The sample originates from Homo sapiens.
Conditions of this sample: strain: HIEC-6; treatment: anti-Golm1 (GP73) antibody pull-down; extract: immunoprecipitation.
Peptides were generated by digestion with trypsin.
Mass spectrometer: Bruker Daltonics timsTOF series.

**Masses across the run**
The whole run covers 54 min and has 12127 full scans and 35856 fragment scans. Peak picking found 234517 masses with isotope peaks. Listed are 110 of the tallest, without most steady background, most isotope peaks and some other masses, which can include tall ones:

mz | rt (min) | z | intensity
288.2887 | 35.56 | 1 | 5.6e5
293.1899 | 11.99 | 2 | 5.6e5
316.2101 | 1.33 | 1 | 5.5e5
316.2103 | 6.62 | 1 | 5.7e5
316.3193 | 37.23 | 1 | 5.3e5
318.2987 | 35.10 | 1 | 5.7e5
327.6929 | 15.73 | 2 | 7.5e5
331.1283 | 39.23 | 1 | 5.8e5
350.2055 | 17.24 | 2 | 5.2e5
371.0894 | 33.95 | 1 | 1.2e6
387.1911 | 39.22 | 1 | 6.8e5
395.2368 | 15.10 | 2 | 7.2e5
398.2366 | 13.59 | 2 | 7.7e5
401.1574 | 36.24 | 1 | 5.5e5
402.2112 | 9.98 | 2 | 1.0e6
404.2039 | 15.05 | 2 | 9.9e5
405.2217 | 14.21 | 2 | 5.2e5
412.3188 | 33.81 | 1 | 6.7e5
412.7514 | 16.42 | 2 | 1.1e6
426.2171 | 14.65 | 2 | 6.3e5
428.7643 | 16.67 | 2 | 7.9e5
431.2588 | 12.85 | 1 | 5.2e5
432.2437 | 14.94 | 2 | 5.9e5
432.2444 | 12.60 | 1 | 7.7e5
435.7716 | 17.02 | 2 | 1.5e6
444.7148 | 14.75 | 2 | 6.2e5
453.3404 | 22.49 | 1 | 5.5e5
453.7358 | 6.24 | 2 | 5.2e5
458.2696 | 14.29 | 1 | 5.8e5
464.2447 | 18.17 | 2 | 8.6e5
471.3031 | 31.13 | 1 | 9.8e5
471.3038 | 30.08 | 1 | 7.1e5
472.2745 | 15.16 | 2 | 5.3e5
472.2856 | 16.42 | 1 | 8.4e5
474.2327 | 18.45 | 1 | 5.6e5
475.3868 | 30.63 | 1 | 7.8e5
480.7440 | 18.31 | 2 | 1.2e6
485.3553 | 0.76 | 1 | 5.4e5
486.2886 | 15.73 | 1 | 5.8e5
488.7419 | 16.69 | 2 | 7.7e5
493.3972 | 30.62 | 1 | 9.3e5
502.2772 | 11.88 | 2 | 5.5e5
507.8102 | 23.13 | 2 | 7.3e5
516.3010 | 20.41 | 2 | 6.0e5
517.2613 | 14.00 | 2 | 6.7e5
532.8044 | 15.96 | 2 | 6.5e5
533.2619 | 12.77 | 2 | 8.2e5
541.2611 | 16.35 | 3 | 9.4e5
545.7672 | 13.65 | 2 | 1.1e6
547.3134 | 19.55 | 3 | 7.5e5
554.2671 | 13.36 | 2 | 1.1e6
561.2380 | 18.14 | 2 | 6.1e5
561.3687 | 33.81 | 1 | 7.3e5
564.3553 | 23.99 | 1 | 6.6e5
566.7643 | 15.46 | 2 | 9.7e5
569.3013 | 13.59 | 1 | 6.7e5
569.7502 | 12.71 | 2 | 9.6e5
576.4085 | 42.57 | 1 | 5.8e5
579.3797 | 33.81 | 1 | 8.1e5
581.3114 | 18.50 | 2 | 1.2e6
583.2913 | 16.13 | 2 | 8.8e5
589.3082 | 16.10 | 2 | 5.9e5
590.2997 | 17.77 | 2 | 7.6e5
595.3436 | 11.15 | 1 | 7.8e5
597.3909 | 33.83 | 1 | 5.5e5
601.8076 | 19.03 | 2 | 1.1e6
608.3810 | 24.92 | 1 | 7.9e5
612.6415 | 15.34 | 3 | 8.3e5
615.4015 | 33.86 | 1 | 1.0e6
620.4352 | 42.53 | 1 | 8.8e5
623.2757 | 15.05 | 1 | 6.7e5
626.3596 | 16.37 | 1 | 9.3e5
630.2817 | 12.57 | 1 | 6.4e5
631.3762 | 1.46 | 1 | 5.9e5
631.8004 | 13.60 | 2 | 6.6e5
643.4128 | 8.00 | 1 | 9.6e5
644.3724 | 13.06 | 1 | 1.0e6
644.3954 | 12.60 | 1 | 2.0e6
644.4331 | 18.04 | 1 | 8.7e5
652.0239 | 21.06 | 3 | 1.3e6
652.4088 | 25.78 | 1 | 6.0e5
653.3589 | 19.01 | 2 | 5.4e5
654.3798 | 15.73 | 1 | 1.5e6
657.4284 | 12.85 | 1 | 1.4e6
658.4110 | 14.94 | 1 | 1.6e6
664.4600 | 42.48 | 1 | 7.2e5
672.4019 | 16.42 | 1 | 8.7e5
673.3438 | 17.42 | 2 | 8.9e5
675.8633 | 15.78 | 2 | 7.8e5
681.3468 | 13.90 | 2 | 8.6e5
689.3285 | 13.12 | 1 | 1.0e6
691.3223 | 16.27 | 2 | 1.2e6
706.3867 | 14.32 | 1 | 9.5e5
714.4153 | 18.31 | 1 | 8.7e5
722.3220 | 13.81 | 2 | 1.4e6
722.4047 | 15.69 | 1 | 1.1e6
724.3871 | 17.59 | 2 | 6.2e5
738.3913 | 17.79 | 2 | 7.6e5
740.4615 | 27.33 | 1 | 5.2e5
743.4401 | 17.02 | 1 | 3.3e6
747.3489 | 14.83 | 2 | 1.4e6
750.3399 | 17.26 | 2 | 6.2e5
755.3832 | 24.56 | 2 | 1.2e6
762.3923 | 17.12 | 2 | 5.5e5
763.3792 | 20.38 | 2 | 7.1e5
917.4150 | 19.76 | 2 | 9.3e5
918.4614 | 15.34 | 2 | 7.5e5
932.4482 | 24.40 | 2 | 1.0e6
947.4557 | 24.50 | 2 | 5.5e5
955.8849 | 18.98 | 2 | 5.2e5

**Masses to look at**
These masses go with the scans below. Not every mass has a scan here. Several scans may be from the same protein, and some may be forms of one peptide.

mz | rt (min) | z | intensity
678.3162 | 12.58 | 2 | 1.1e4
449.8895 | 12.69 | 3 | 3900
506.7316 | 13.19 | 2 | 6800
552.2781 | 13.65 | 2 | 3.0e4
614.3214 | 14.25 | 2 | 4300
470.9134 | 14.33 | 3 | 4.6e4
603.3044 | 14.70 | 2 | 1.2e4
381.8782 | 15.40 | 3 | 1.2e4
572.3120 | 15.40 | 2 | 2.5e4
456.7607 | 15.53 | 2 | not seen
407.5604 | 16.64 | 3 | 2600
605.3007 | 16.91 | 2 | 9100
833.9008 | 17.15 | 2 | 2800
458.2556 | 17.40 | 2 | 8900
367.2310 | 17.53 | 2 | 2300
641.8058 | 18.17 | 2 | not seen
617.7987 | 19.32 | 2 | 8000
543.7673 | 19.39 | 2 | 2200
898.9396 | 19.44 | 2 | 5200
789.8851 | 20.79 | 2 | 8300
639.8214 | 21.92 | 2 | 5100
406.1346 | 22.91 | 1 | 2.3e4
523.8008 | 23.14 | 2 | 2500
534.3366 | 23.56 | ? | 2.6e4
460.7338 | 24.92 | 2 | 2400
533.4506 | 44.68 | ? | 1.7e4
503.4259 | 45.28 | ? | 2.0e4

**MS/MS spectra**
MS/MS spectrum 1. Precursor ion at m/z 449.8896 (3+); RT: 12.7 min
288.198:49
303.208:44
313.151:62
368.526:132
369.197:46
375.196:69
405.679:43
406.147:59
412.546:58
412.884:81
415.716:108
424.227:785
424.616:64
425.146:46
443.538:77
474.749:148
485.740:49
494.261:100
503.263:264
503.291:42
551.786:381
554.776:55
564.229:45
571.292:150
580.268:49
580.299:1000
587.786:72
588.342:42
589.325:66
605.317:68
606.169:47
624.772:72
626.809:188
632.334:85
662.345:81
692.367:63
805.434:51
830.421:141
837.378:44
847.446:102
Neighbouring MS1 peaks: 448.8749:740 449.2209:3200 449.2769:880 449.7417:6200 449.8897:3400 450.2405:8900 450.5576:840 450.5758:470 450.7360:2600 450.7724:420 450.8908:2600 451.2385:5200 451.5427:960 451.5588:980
Peak identities: 313.151 int(GPGT), 415.716 y8-NH3^2, 424.227 y8^2, 474.749 y9^2, 494.261 y10-H2O^2, 503.263 y10^2, 551.786 y11^2, 571.292 y12-H2O^2, 580.299 y12^2, 605.317 y5-NH3, 830.421 y8-NH3, 847.446 y8
Peptide call: GMGPGTPAGYGR(me)GR - very weak, 35%

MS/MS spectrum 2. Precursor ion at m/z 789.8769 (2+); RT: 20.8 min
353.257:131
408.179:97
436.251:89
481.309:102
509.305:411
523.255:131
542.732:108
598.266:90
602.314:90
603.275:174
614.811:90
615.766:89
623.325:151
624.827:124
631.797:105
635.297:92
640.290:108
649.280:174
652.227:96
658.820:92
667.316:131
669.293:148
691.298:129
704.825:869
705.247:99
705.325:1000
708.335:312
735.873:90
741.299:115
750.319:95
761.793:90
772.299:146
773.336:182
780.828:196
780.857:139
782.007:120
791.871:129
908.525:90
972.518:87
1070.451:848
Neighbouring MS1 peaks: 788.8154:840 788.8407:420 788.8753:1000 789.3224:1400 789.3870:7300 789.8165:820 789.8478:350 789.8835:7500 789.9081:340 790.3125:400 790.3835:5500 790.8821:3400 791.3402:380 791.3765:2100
Peak identities: 509.305 b5, 704.825 y12^2, 705.325 y12^2 M+1, 1070.451 y9
Peptide call: GLPQLPSSC(cam)YSVDR - weak, 60%

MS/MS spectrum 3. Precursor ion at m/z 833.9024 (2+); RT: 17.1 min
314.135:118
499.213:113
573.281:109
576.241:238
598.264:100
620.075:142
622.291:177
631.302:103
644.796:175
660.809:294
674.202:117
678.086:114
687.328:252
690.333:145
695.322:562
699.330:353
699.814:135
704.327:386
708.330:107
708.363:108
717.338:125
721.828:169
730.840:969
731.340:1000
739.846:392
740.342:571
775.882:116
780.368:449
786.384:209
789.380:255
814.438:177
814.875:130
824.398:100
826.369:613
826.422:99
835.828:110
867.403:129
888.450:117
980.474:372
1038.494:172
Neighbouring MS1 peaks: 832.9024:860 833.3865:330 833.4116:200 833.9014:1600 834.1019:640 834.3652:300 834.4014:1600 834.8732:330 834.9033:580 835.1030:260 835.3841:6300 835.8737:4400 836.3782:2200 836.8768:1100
Peak identities: 314.135 int(PES), 573.281 y6, 622.291 b6, 660.809 b14^2, 687.328 y8, 695.322 b15-H2O^2, 704.327 b15^2, 730.840 b16-H2O^2, 731.340 b16-NH3^2, 739.846 b16^2, 740.342 b16^2 M+1, 780.368 b8, 789.380 b17^2, 867.403 b9, 980.474 b10
Peptide call: RYASGSSASLGGPESAVA - very strong, 99%

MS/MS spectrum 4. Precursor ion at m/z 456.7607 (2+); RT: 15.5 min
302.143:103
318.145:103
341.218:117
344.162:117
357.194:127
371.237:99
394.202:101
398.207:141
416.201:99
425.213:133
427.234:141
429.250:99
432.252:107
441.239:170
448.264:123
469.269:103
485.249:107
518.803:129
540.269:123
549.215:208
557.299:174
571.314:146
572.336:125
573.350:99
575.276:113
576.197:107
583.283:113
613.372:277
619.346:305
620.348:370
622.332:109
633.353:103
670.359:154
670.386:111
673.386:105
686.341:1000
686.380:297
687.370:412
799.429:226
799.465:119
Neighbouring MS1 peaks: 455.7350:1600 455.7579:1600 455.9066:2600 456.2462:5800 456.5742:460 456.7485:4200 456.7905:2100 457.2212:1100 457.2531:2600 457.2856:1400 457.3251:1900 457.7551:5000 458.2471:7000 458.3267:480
Peak identities: no ion series assigned
Peptide call: unassigned

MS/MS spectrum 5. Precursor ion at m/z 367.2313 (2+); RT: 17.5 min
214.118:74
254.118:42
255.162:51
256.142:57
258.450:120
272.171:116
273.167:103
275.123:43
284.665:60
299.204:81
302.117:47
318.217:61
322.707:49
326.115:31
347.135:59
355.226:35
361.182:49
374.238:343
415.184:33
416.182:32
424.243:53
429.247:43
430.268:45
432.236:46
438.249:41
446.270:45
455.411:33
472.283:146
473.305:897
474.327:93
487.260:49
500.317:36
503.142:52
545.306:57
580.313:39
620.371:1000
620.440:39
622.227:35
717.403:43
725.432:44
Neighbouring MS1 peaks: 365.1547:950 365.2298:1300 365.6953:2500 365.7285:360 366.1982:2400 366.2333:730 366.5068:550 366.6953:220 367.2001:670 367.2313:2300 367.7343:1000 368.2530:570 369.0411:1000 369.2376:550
Peak identities: 214.118 int(VGG), 374.238 y4, 473.305 y5, 620.371 y6
Peptide call: IFVGGIK - weak, 40%

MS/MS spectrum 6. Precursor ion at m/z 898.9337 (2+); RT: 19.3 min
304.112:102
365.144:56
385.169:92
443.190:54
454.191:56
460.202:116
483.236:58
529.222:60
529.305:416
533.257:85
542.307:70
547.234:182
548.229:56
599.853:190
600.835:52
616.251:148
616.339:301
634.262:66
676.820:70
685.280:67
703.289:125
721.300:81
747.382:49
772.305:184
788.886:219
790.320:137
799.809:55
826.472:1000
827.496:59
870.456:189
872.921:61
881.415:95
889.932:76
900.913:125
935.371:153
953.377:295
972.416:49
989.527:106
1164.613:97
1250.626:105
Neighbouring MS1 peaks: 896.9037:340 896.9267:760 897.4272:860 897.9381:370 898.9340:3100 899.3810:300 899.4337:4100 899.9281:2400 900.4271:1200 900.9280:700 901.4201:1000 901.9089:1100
Peak identities: 304.112 b3, 385.169 b4-H2O, 460.202 b5, 529.222 b6-H2O, 529.305 y5, 547.234 b6, 616.251 b7-H2O, 616.339 y6, 634.262 b7, 703.289 b8-H2O, 721.300 b8, 747.382 y15^2, 790.320 b9-H2O, 826.472 y8, 889.932 precursor-H2O^2, 953.377 b10-H2O, 989.527 y9, 1250.626 y12
Peptide call: (ac)-SSSVGSSSSYPISPAVSR - strong, 85%

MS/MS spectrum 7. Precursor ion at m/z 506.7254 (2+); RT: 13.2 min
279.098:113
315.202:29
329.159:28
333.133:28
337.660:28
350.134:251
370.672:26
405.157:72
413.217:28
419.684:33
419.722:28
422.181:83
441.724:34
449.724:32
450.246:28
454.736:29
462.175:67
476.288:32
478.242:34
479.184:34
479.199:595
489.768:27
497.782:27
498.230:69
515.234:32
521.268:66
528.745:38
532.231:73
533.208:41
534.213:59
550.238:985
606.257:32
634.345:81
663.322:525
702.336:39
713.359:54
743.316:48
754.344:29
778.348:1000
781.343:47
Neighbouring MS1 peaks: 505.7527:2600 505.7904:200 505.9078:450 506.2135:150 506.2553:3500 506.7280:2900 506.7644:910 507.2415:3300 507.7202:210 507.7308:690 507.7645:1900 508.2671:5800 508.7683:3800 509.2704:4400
Peak identities: 279.098 int(YD), 350.134 b3, 405.157 y3-NH3, 422.181 y3, 462.175 y4-NH3, 479.199 y4, 532.231 y5-H2O, 533.208 y5-NH3, 550.238 y5, 663.322 y6, 778.348 y7
Peptide call: AYDLAGSC(cam)R - very strong, 99%

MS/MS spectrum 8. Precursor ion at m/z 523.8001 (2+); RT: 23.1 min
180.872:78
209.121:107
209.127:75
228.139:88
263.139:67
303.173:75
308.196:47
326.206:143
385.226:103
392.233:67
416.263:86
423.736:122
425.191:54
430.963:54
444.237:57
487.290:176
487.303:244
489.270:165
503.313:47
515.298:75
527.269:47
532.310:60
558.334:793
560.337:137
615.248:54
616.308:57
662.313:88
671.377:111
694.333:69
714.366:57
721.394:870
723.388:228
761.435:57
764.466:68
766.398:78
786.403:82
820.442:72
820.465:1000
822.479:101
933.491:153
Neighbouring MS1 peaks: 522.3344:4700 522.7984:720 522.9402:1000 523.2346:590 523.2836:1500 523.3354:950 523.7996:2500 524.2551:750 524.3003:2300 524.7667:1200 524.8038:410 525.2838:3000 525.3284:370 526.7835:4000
Peak identities: 209.127 b2-H2O, 263.139 int(VY), 303.173 y2, 308.196 b3-H2O, 326.206 b3, 416.263 y3, 487.303 y4, 489.270 b4, 515.298 precursor-NH3^2, 558.334 y5, 721.394 y6, 820.465 y7
Peptide call: (+26)-LSVYAALQR - strong, 90%

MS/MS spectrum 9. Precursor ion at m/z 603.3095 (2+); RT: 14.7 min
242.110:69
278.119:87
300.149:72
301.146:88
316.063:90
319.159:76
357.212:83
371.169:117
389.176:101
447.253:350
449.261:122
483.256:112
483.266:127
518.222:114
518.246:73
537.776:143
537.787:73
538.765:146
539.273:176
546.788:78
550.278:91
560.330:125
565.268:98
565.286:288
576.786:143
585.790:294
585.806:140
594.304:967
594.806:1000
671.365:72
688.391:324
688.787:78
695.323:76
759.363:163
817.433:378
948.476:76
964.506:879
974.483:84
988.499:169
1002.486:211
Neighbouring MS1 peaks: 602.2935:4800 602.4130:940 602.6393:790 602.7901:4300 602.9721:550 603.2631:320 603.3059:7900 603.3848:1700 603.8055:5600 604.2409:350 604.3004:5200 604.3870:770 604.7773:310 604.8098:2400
Peak identities: 242.110 b2, 301.146 y3-H2O, 319.159 y3, 357.212 int(LKD), 371.169 b3-H2O, 389.176 b3, 447.253 y4, 518.222 b4, 537.787 y9-H2O^2, 546.788 y9^2, 560.330 y5, 594.304 precursor-H2O^2, 594.806 precursor-NH3^2, 671.365 y6-NH3, 688.391 y6, 759.363 b6, 817.433 y7, 964.506 y8, 974.483 a8, 1002.486 b8
Peptide call: (ac)-AQFEQLKDGK - moderate, 80%

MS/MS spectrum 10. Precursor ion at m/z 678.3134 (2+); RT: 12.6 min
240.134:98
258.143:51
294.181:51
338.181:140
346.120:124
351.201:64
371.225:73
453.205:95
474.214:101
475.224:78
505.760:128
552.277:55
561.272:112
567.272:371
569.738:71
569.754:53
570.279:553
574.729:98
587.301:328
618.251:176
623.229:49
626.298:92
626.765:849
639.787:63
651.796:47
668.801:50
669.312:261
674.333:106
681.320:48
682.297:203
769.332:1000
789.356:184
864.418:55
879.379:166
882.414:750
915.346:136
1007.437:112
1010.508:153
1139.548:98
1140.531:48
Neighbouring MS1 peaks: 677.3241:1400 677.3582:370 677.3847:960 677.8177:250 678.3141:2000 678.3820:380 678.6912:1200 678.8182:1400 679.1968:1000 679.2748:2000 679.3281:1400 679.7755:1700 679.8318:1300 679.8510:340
Peak identities: 240.134 int(EK-H2O), 258.143 int(EK), 294.181 y2, 346.120 b3, 351.201 y3, 371.225 int(EKI), 474.214 b4, 505.760 y9^2, 561.272 y10-H2O^2, 567.272 y5, 570.279 y10^2, 587.301 b5, 669.312 precursor-H2O^2, 674.333 b6, 682.297 y6, 769.332 y7, 789.356 b7, 882.414 y8, 1010.508 y9, 1139.548 y10
Peptide call: SEEKISDSEGFK - very strong, 99%

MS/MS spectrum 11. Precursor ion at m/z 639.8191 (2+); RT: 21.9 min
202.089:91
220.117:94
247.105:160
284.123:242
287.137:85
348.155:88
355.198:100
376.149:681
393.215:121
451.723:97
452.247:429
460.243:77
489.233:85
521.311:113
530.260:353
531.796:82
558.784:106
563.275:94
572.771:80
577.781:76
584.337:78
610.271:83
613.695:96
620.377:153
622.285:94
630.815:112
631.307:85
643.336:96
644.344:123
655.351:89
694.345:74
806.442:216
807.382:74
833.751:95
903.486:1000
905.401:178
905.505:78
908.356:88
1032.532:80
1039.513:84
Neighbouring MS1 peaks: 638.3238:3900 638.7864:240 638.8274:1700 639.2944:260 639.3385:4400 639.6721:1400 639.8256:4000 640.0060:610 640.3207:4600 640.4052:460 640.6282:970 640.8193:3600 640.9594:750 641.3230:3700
Peak identities: 247.105 b2, 284.123 int(GEP), 348.155 a3, 376.149 b3, 452.247 y8^2, 521.311 y4, 530.260 int(PGEVF), 620.377 y5, 630.815 precursor-H2O^2, 631.307 precursor-NH3^2, 806.442 y7, 903.486 y8, 905.401 b8, 1032.532 y9
Peptide call: (+26)-YGEPGEVFINK - strong, 90%

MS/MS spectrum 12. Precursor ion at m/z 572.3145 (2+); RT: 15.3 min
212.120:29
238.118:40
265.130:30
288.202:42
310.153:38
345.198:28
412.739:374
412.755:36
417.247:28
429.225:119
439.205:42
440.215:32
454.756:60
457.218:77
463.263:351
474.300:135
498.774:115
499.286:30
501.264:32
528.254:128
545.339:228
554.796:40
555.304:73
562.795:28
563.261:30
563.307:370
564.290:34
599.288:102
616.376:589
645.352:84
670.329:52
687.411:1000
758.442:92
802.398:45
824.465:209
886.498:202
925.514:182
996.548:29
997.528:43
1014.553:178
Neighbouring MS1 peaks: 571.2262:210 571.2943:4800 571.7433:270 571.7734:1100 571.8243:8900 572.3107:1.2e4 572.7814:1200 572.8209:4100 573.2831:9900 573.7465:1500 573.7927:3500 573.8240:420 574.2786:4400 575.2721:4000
Peak identities: 412.739 y8^2, 429.225 a4, 439.205 b4-H2O, 454.756 y9-NH3^2, 457.218 b4, 463.263 y9^2, 474.300 y4, 498.774 y10^2, 528.254 b5, 545.339 y5, 563.307 precursor-H2O^2, 599.288 b6, 616.376 y6, 670.329 b7, 687.411 y7, 824.465 y8, 925.514 y9, 996.548 y10
Peptide call: FATHAAALSVR - very strong, 99%
Another precursor seems to contribute: KQQLEVELR (2+), giving 288.202 y2, 417.247 y3, 645.352 y5, 758.442 y6, 886.498 y7, 1014.553 y8

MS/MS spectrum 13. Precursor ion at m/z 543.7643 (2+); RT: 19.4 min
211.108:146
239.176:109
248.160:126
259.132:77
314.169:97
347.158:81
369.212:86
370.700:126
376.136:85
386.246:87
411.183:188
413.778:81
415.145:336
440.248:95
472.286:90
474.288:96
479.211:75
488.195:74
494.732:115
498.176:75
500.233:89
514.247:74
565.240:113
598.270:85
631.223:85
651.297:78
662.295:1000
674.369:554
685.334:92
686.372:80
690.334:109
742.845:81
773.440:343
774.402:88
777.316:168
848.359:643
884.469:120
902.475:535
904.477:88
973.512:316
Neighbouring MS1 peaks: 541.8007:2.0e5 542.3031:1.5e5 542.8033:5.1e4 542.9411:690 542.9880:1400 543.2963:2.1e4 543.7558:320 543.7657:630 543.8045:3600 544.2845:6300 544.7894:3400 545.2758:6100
Peak identities: 239.176 b2, 248.160 y2, 415.145 int(DPSD), 565.240 y5, 662.295 y6, 777.316 y7, 848.359 y8
Peptide call: (+26)-VLADPSDDTK - moderate, 80%

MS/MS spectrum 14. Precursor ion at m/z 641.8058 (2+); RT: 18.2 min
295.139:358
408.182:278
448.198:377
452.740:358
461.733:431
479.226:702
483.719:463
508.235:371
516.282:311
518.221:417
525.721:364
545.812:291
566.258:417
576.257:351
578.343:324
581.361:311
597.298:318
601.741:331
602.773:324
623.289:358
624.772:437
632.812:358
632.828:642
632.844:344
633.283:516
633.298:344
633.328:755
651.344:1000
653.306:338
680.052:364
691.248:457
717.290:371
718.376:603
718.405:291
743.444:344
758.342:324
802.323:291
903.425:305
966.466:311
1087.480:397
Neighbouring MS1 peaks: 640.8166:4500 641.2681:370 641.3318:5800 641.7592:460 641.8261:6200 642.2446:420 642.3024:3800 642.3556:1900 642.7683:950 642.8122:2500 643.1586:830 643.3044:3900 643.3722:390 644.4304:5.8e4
Peak identities: no ion series assigned
Peptide call: none found

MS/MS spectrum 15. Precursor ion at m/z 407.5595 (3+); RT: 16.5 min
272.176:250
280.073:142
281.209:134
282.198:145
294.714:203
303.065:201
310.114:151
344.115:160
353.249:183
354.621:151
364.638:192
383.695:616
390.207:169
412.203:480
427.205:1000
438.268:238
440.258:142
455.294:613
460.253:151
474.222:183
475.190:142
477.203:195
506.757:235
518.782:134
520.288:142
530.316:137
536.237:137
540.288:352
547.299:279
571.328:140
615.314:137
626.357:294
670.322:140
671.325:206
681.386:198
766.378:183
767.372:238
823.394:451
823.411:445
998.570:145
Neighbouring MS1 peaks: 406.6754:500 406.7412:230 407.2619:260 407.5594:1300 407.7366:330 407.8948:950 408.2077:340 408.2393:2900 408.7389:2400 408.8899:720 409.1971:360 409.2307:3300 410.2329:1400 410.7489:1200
Peak identities: 383.695 y6^2, 412.203 y7^2, 427.205 y3, 438.268 b5-NH3, 455.294 b5, 540.288 y4, 681.386 b7, 766.378 y6, 823.411 y7
Peptide call: KGLVGPELHDR - strong, 90%

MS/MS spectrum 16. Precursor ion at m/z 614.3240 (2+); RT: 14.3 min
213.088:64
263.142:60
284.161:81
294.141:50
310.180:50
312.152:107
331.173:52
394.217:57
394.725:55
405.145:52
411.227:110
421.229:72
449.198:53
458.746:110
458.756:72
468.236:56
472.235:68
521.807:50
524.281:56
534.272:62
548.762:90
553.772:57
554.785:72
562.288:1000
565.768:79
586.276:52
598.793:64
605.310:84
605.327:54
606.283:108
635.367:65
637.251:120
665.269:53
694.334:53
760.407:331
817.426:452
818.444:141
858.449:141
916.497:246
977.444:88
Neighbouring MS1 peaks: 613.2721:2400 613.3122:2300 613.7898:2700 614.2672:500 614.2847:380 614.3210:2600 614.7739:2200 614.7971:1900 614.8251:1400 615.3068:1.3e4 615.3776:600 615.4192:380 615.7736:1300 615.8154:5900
Peak identities: 213.088 b2, 284.161 a3, 294.141 b3-H2O, 312.152 b3, 411.227 b4, 421.229 y3, 458.756 y8^2, 468.236 b5, 605.327 precursor-H2O^2, 694.334 b7, 760.407 y6, 817.426 y7, 916.497 y8
Peptide call: (+26)-EGVVGPELHHK - moderate, 75%

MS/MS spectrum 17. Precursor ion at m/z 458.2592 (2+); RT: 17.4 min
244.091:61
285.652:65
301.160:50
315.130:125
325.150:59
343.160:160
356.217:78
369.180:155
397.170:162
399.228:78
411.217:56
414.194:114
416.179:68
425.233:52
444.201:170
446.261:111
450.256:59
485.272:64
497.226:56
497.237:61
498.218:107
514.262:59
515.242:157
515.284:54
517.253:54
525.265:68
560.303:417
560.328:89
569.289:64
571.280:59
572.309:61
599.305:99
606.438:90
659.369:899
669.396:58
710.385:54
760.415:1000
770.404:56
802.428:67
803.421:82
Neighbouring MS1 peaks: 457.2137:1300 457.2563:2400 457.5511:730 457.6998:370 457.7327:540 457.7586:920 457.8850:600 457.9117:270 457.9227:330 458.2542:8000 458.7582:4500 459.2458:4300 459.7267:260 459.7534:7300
Peak identities: 244.091 int(NE), 315.130 int(NEA), 325.150 int(VNE-H2O), 343.160 int(VNE), 356.217 b3, 414.194 int(VNEA), 446.261 y4, 560.303 y5, 599.305 b5, 659.369 y6, 760.415 y7
Peptide call: (ac)-LTVNEAVK - strong, 85%

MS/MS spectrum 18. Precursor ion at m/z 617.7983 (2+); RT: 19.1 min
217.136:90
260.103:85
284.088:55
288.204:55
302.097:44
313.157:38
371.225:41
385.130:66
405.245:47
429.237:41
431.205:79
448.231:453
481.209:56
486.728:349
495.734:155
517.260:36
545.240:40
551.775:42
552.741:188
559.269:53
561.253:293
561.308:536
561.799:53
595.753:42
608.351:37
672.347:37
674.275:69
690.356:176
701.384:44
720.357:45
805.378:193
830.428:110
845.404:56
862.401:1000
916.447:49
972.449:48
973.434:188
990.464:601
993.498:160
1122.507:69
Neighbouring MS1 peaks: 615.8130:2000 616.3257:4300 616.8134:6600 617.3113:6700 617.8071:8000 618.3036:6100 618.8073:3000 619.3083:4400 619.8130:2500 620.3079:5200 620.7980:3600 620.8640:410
Peak identities: 217.136 a2, 260.103 int(MQ), 284.088 int(GDE-H2O), 288.204 y2, 302.097 int(GDE), 431.205 y3-NH3, 448.231 y3, 486.728 y8-H2O^2, 495.734 y8^2, 545.240 b5, 552.741 y9-NH3^2, 561.253 y9^2, 561.308 y4, 672.347 y5-H2O, 674.275 b6, 690.356 y5, 805.378 y6, 862.401 y7, 972.449 y8-H2O, 973.434 y8-NH3, 990.464 y8
Peptide call: LMQGDEIC(cam)LR - very strong, 99%

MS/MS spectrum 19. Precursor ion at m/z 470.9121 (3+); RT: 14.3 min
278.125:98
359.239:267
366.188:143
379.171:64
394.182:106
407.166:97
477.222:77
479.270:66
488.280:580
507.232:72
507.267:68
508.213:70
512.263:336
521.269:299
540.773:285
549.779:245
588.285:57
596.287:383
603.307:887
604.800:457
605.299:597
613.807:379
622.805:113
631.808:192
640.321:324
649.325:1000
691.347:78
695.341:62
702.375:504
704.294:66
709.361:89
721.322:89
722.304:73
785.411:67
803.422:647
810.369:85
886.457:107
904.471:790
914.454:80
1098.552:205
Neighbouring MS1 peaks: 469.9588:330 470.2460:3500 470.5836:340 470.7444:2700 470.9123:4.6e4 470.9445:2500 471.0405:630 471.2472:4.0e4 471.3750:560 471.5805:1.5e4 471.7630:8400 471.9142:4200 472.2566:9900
Peak identities: 359.239 y3, 394.182 int(AQGH), 479.270 a5, 488.280 y4, 507.267 b5, 512.263 y9-H2O^2, 521.269 y9^2, 540.773 y10-H2O^2, 549.779 y10^2, 603.307 y5, 604.800 y11-H2O^2, 605.299 y11-NH3^2, 613.807 y11^2, 640.321 y12-H2O^2, 649.325 y12^2, 691.347 b7-H2O, 702.375 y6, 709.361 b7, 785.411 y7-H2O, 803.422 y7, 886.457 y8-H2O, 904.471 y8, 1098.552 y10
Peptide call: LAQGHTTVDELAR - very strong, 99%

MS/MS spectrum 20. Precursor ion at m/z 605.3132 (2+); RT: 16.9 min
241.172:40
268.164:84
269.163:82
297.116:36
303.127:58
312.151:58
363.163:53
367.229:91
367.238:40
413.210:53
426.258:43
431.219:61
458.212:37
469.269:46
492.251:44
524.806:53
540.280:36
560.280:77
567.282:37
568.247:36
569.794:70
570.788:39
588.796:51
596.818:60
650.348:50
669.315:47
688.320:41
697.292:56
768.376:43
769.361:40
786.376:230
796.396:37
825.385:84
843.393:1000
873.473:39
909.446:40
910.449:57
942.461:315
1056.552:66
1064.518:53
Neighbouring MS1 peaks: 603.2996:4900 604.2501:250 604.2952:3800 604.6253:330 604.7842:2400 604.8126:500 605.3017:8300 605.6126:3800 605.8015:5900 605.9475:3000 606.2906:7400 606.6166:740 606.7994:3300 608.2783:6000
Peak identities: 268.164 b3, 367.229 b4, 413.210 y3, 560.280 y4, 650.348 b7, 786.376 y6, 825.385 y7-H2O, 843.393 y7, 942.461 y8
Peptide call: (+26)-AGLVGPEFHEK - weak, 45%

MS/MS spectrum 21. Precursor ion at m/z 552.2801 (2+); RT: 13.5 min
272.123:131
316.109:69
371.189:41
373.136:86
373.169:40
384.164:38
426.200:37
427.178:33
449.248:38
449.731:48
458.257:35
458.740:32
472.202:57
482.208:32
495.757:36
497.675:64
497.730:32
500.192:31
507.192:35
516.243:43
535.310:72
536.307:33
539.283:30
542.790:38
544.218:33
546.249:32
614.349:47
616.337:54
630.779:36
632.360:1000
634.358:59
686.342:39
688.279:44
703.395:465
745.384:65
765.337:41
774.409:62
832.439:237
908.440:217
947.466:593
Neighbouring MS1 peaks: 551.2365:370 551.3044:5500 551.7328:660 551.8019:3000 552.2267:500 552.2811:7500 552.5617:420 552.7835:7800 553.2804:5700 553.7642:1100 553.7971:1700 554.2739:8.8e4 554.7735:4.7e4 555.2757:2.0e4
Peak identities: 272.123 b3, 373.169 int(PSST), 472.202 b5, 535.310 y5, 614.349 y6-H2O, 632.360 y6, 703.395 y7, 832.439 y8, 947.466 y9
Peptide call: GVDEAPSSTLK - very strong, 99%

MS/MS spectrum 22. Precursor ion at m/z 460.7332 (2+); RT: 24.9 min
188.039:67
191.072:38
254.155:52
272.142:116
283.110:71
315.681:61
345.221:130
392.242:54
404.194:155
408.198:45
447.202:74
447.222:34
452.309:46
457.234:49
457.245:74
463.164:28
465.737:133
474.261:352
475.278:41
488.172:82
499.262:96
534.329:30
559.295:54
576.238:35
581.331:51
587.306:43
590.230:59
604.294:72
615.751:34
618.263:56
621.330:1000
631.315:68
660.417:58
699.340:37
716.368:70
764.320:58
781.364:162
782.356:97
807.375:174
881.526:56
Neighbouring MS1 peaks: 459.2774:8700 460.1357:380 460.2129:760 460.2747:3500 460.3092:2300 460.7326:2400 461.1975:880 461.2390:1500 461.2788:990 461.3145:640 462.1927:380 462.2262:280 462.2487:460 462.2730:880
Peak identities: 272.142 a2, 345.221 y3, 447.202 b3, 447.222 int(FEGL), 457.234 y4-NH3, 474.261 y4, 576.238 b4, 621.330 y5, 781.364 y6
Peptide call: (+26)-LC(cam)FEGLR - strong, 85%

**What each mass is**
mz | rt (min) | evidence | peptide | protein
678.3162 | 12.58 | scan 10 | SEEKISDSEGFK | SFPQ
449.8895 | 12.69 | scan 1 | GMGPGTPAGYGR(me)GR (only a guess) | SFPQ, if the peptide is right
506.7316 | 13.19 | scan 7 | AYDLAGSC(cam)R | TOP2B
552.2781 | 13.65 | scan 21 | GVDEAPSSTLK | SRCAP
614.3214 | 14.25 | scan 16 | (+26)-EGVVGPELHHK (uncertain) | PLEC, if the peptide is right
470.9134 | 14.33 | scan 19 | LAQGHTTVDELAR | PLEC
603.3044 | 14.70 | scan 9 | (ac)-AQFEQLKDGK (uncertain) | PLEC, if the peptide is right
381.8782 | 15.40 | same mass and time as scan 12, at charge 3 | FATHAAALSVR | SFPQ
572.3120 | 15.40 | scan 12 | FATHAAALSVR | SFPQ
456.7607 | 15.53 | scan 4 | not assigned | -
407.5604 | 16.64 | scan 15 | KGLVGPELHDR | PLEC
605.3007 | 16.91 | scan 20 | (+26)-AGLVGPEFHEK (only a guess) | PLEC, if the peptide is right
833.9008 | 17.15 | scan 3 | RYASGSSASLGGPESAVA | PLEC
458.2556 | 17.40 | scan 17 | (ac)-LTVNEAVK | PLEC
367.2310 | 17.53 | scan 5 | IFVGGIK (only a guess) | -
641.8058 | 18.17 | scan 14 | not assigned | -
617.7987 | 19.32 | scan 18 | LMQGDEIC(cam)LR | UPF1
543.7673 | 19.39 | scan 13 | (+26)-VLADPSDDTK (uncertain) | PLEC (or a close relative), if the peptide is right
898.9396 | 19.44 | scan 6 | (ac)-SSSVGSSSSYPISPAVSR | PLEC
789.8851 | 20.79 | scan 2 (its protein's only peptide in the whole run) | GLPQLPSSC(cam)YSVDR (uncertain) | DENND2B, if the peptide is right (rests on one peptide)
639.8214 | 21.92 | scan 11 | (+26)-YGEPGEVFINK | SFPQ
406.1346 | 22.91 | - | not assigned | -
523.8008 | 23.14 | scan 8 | (+26)-LSVYAALQR | PLEC
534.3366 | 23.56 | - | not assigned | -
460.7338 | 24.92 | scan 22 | (+26)-LC(cam)FEGLR | PLEC
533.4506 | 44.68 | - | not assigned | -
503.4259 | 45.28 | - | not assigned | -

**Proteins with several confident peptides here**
- Scans 3, 6, 8, 15, 17, 19 and 22: 7 peptides of Plectin (PLEC, Q15149). These scans cover residues 2809-2821, 2847-2855, 2885-2892, 3109-3115, 3887-3897, 4384-4401 and 4667-4684 of its 4684 residues. Scans 9, 13, 16 and 20 may belong here too.
- Scans 10, 11 and 12: 3 peptides of Splicing factor, proline- and glutamine-rich (SFPQ, P23246). These scans cover residues 268-279, 320-330 and 366-376 of its 707 residues. Scan 1 may belong here too.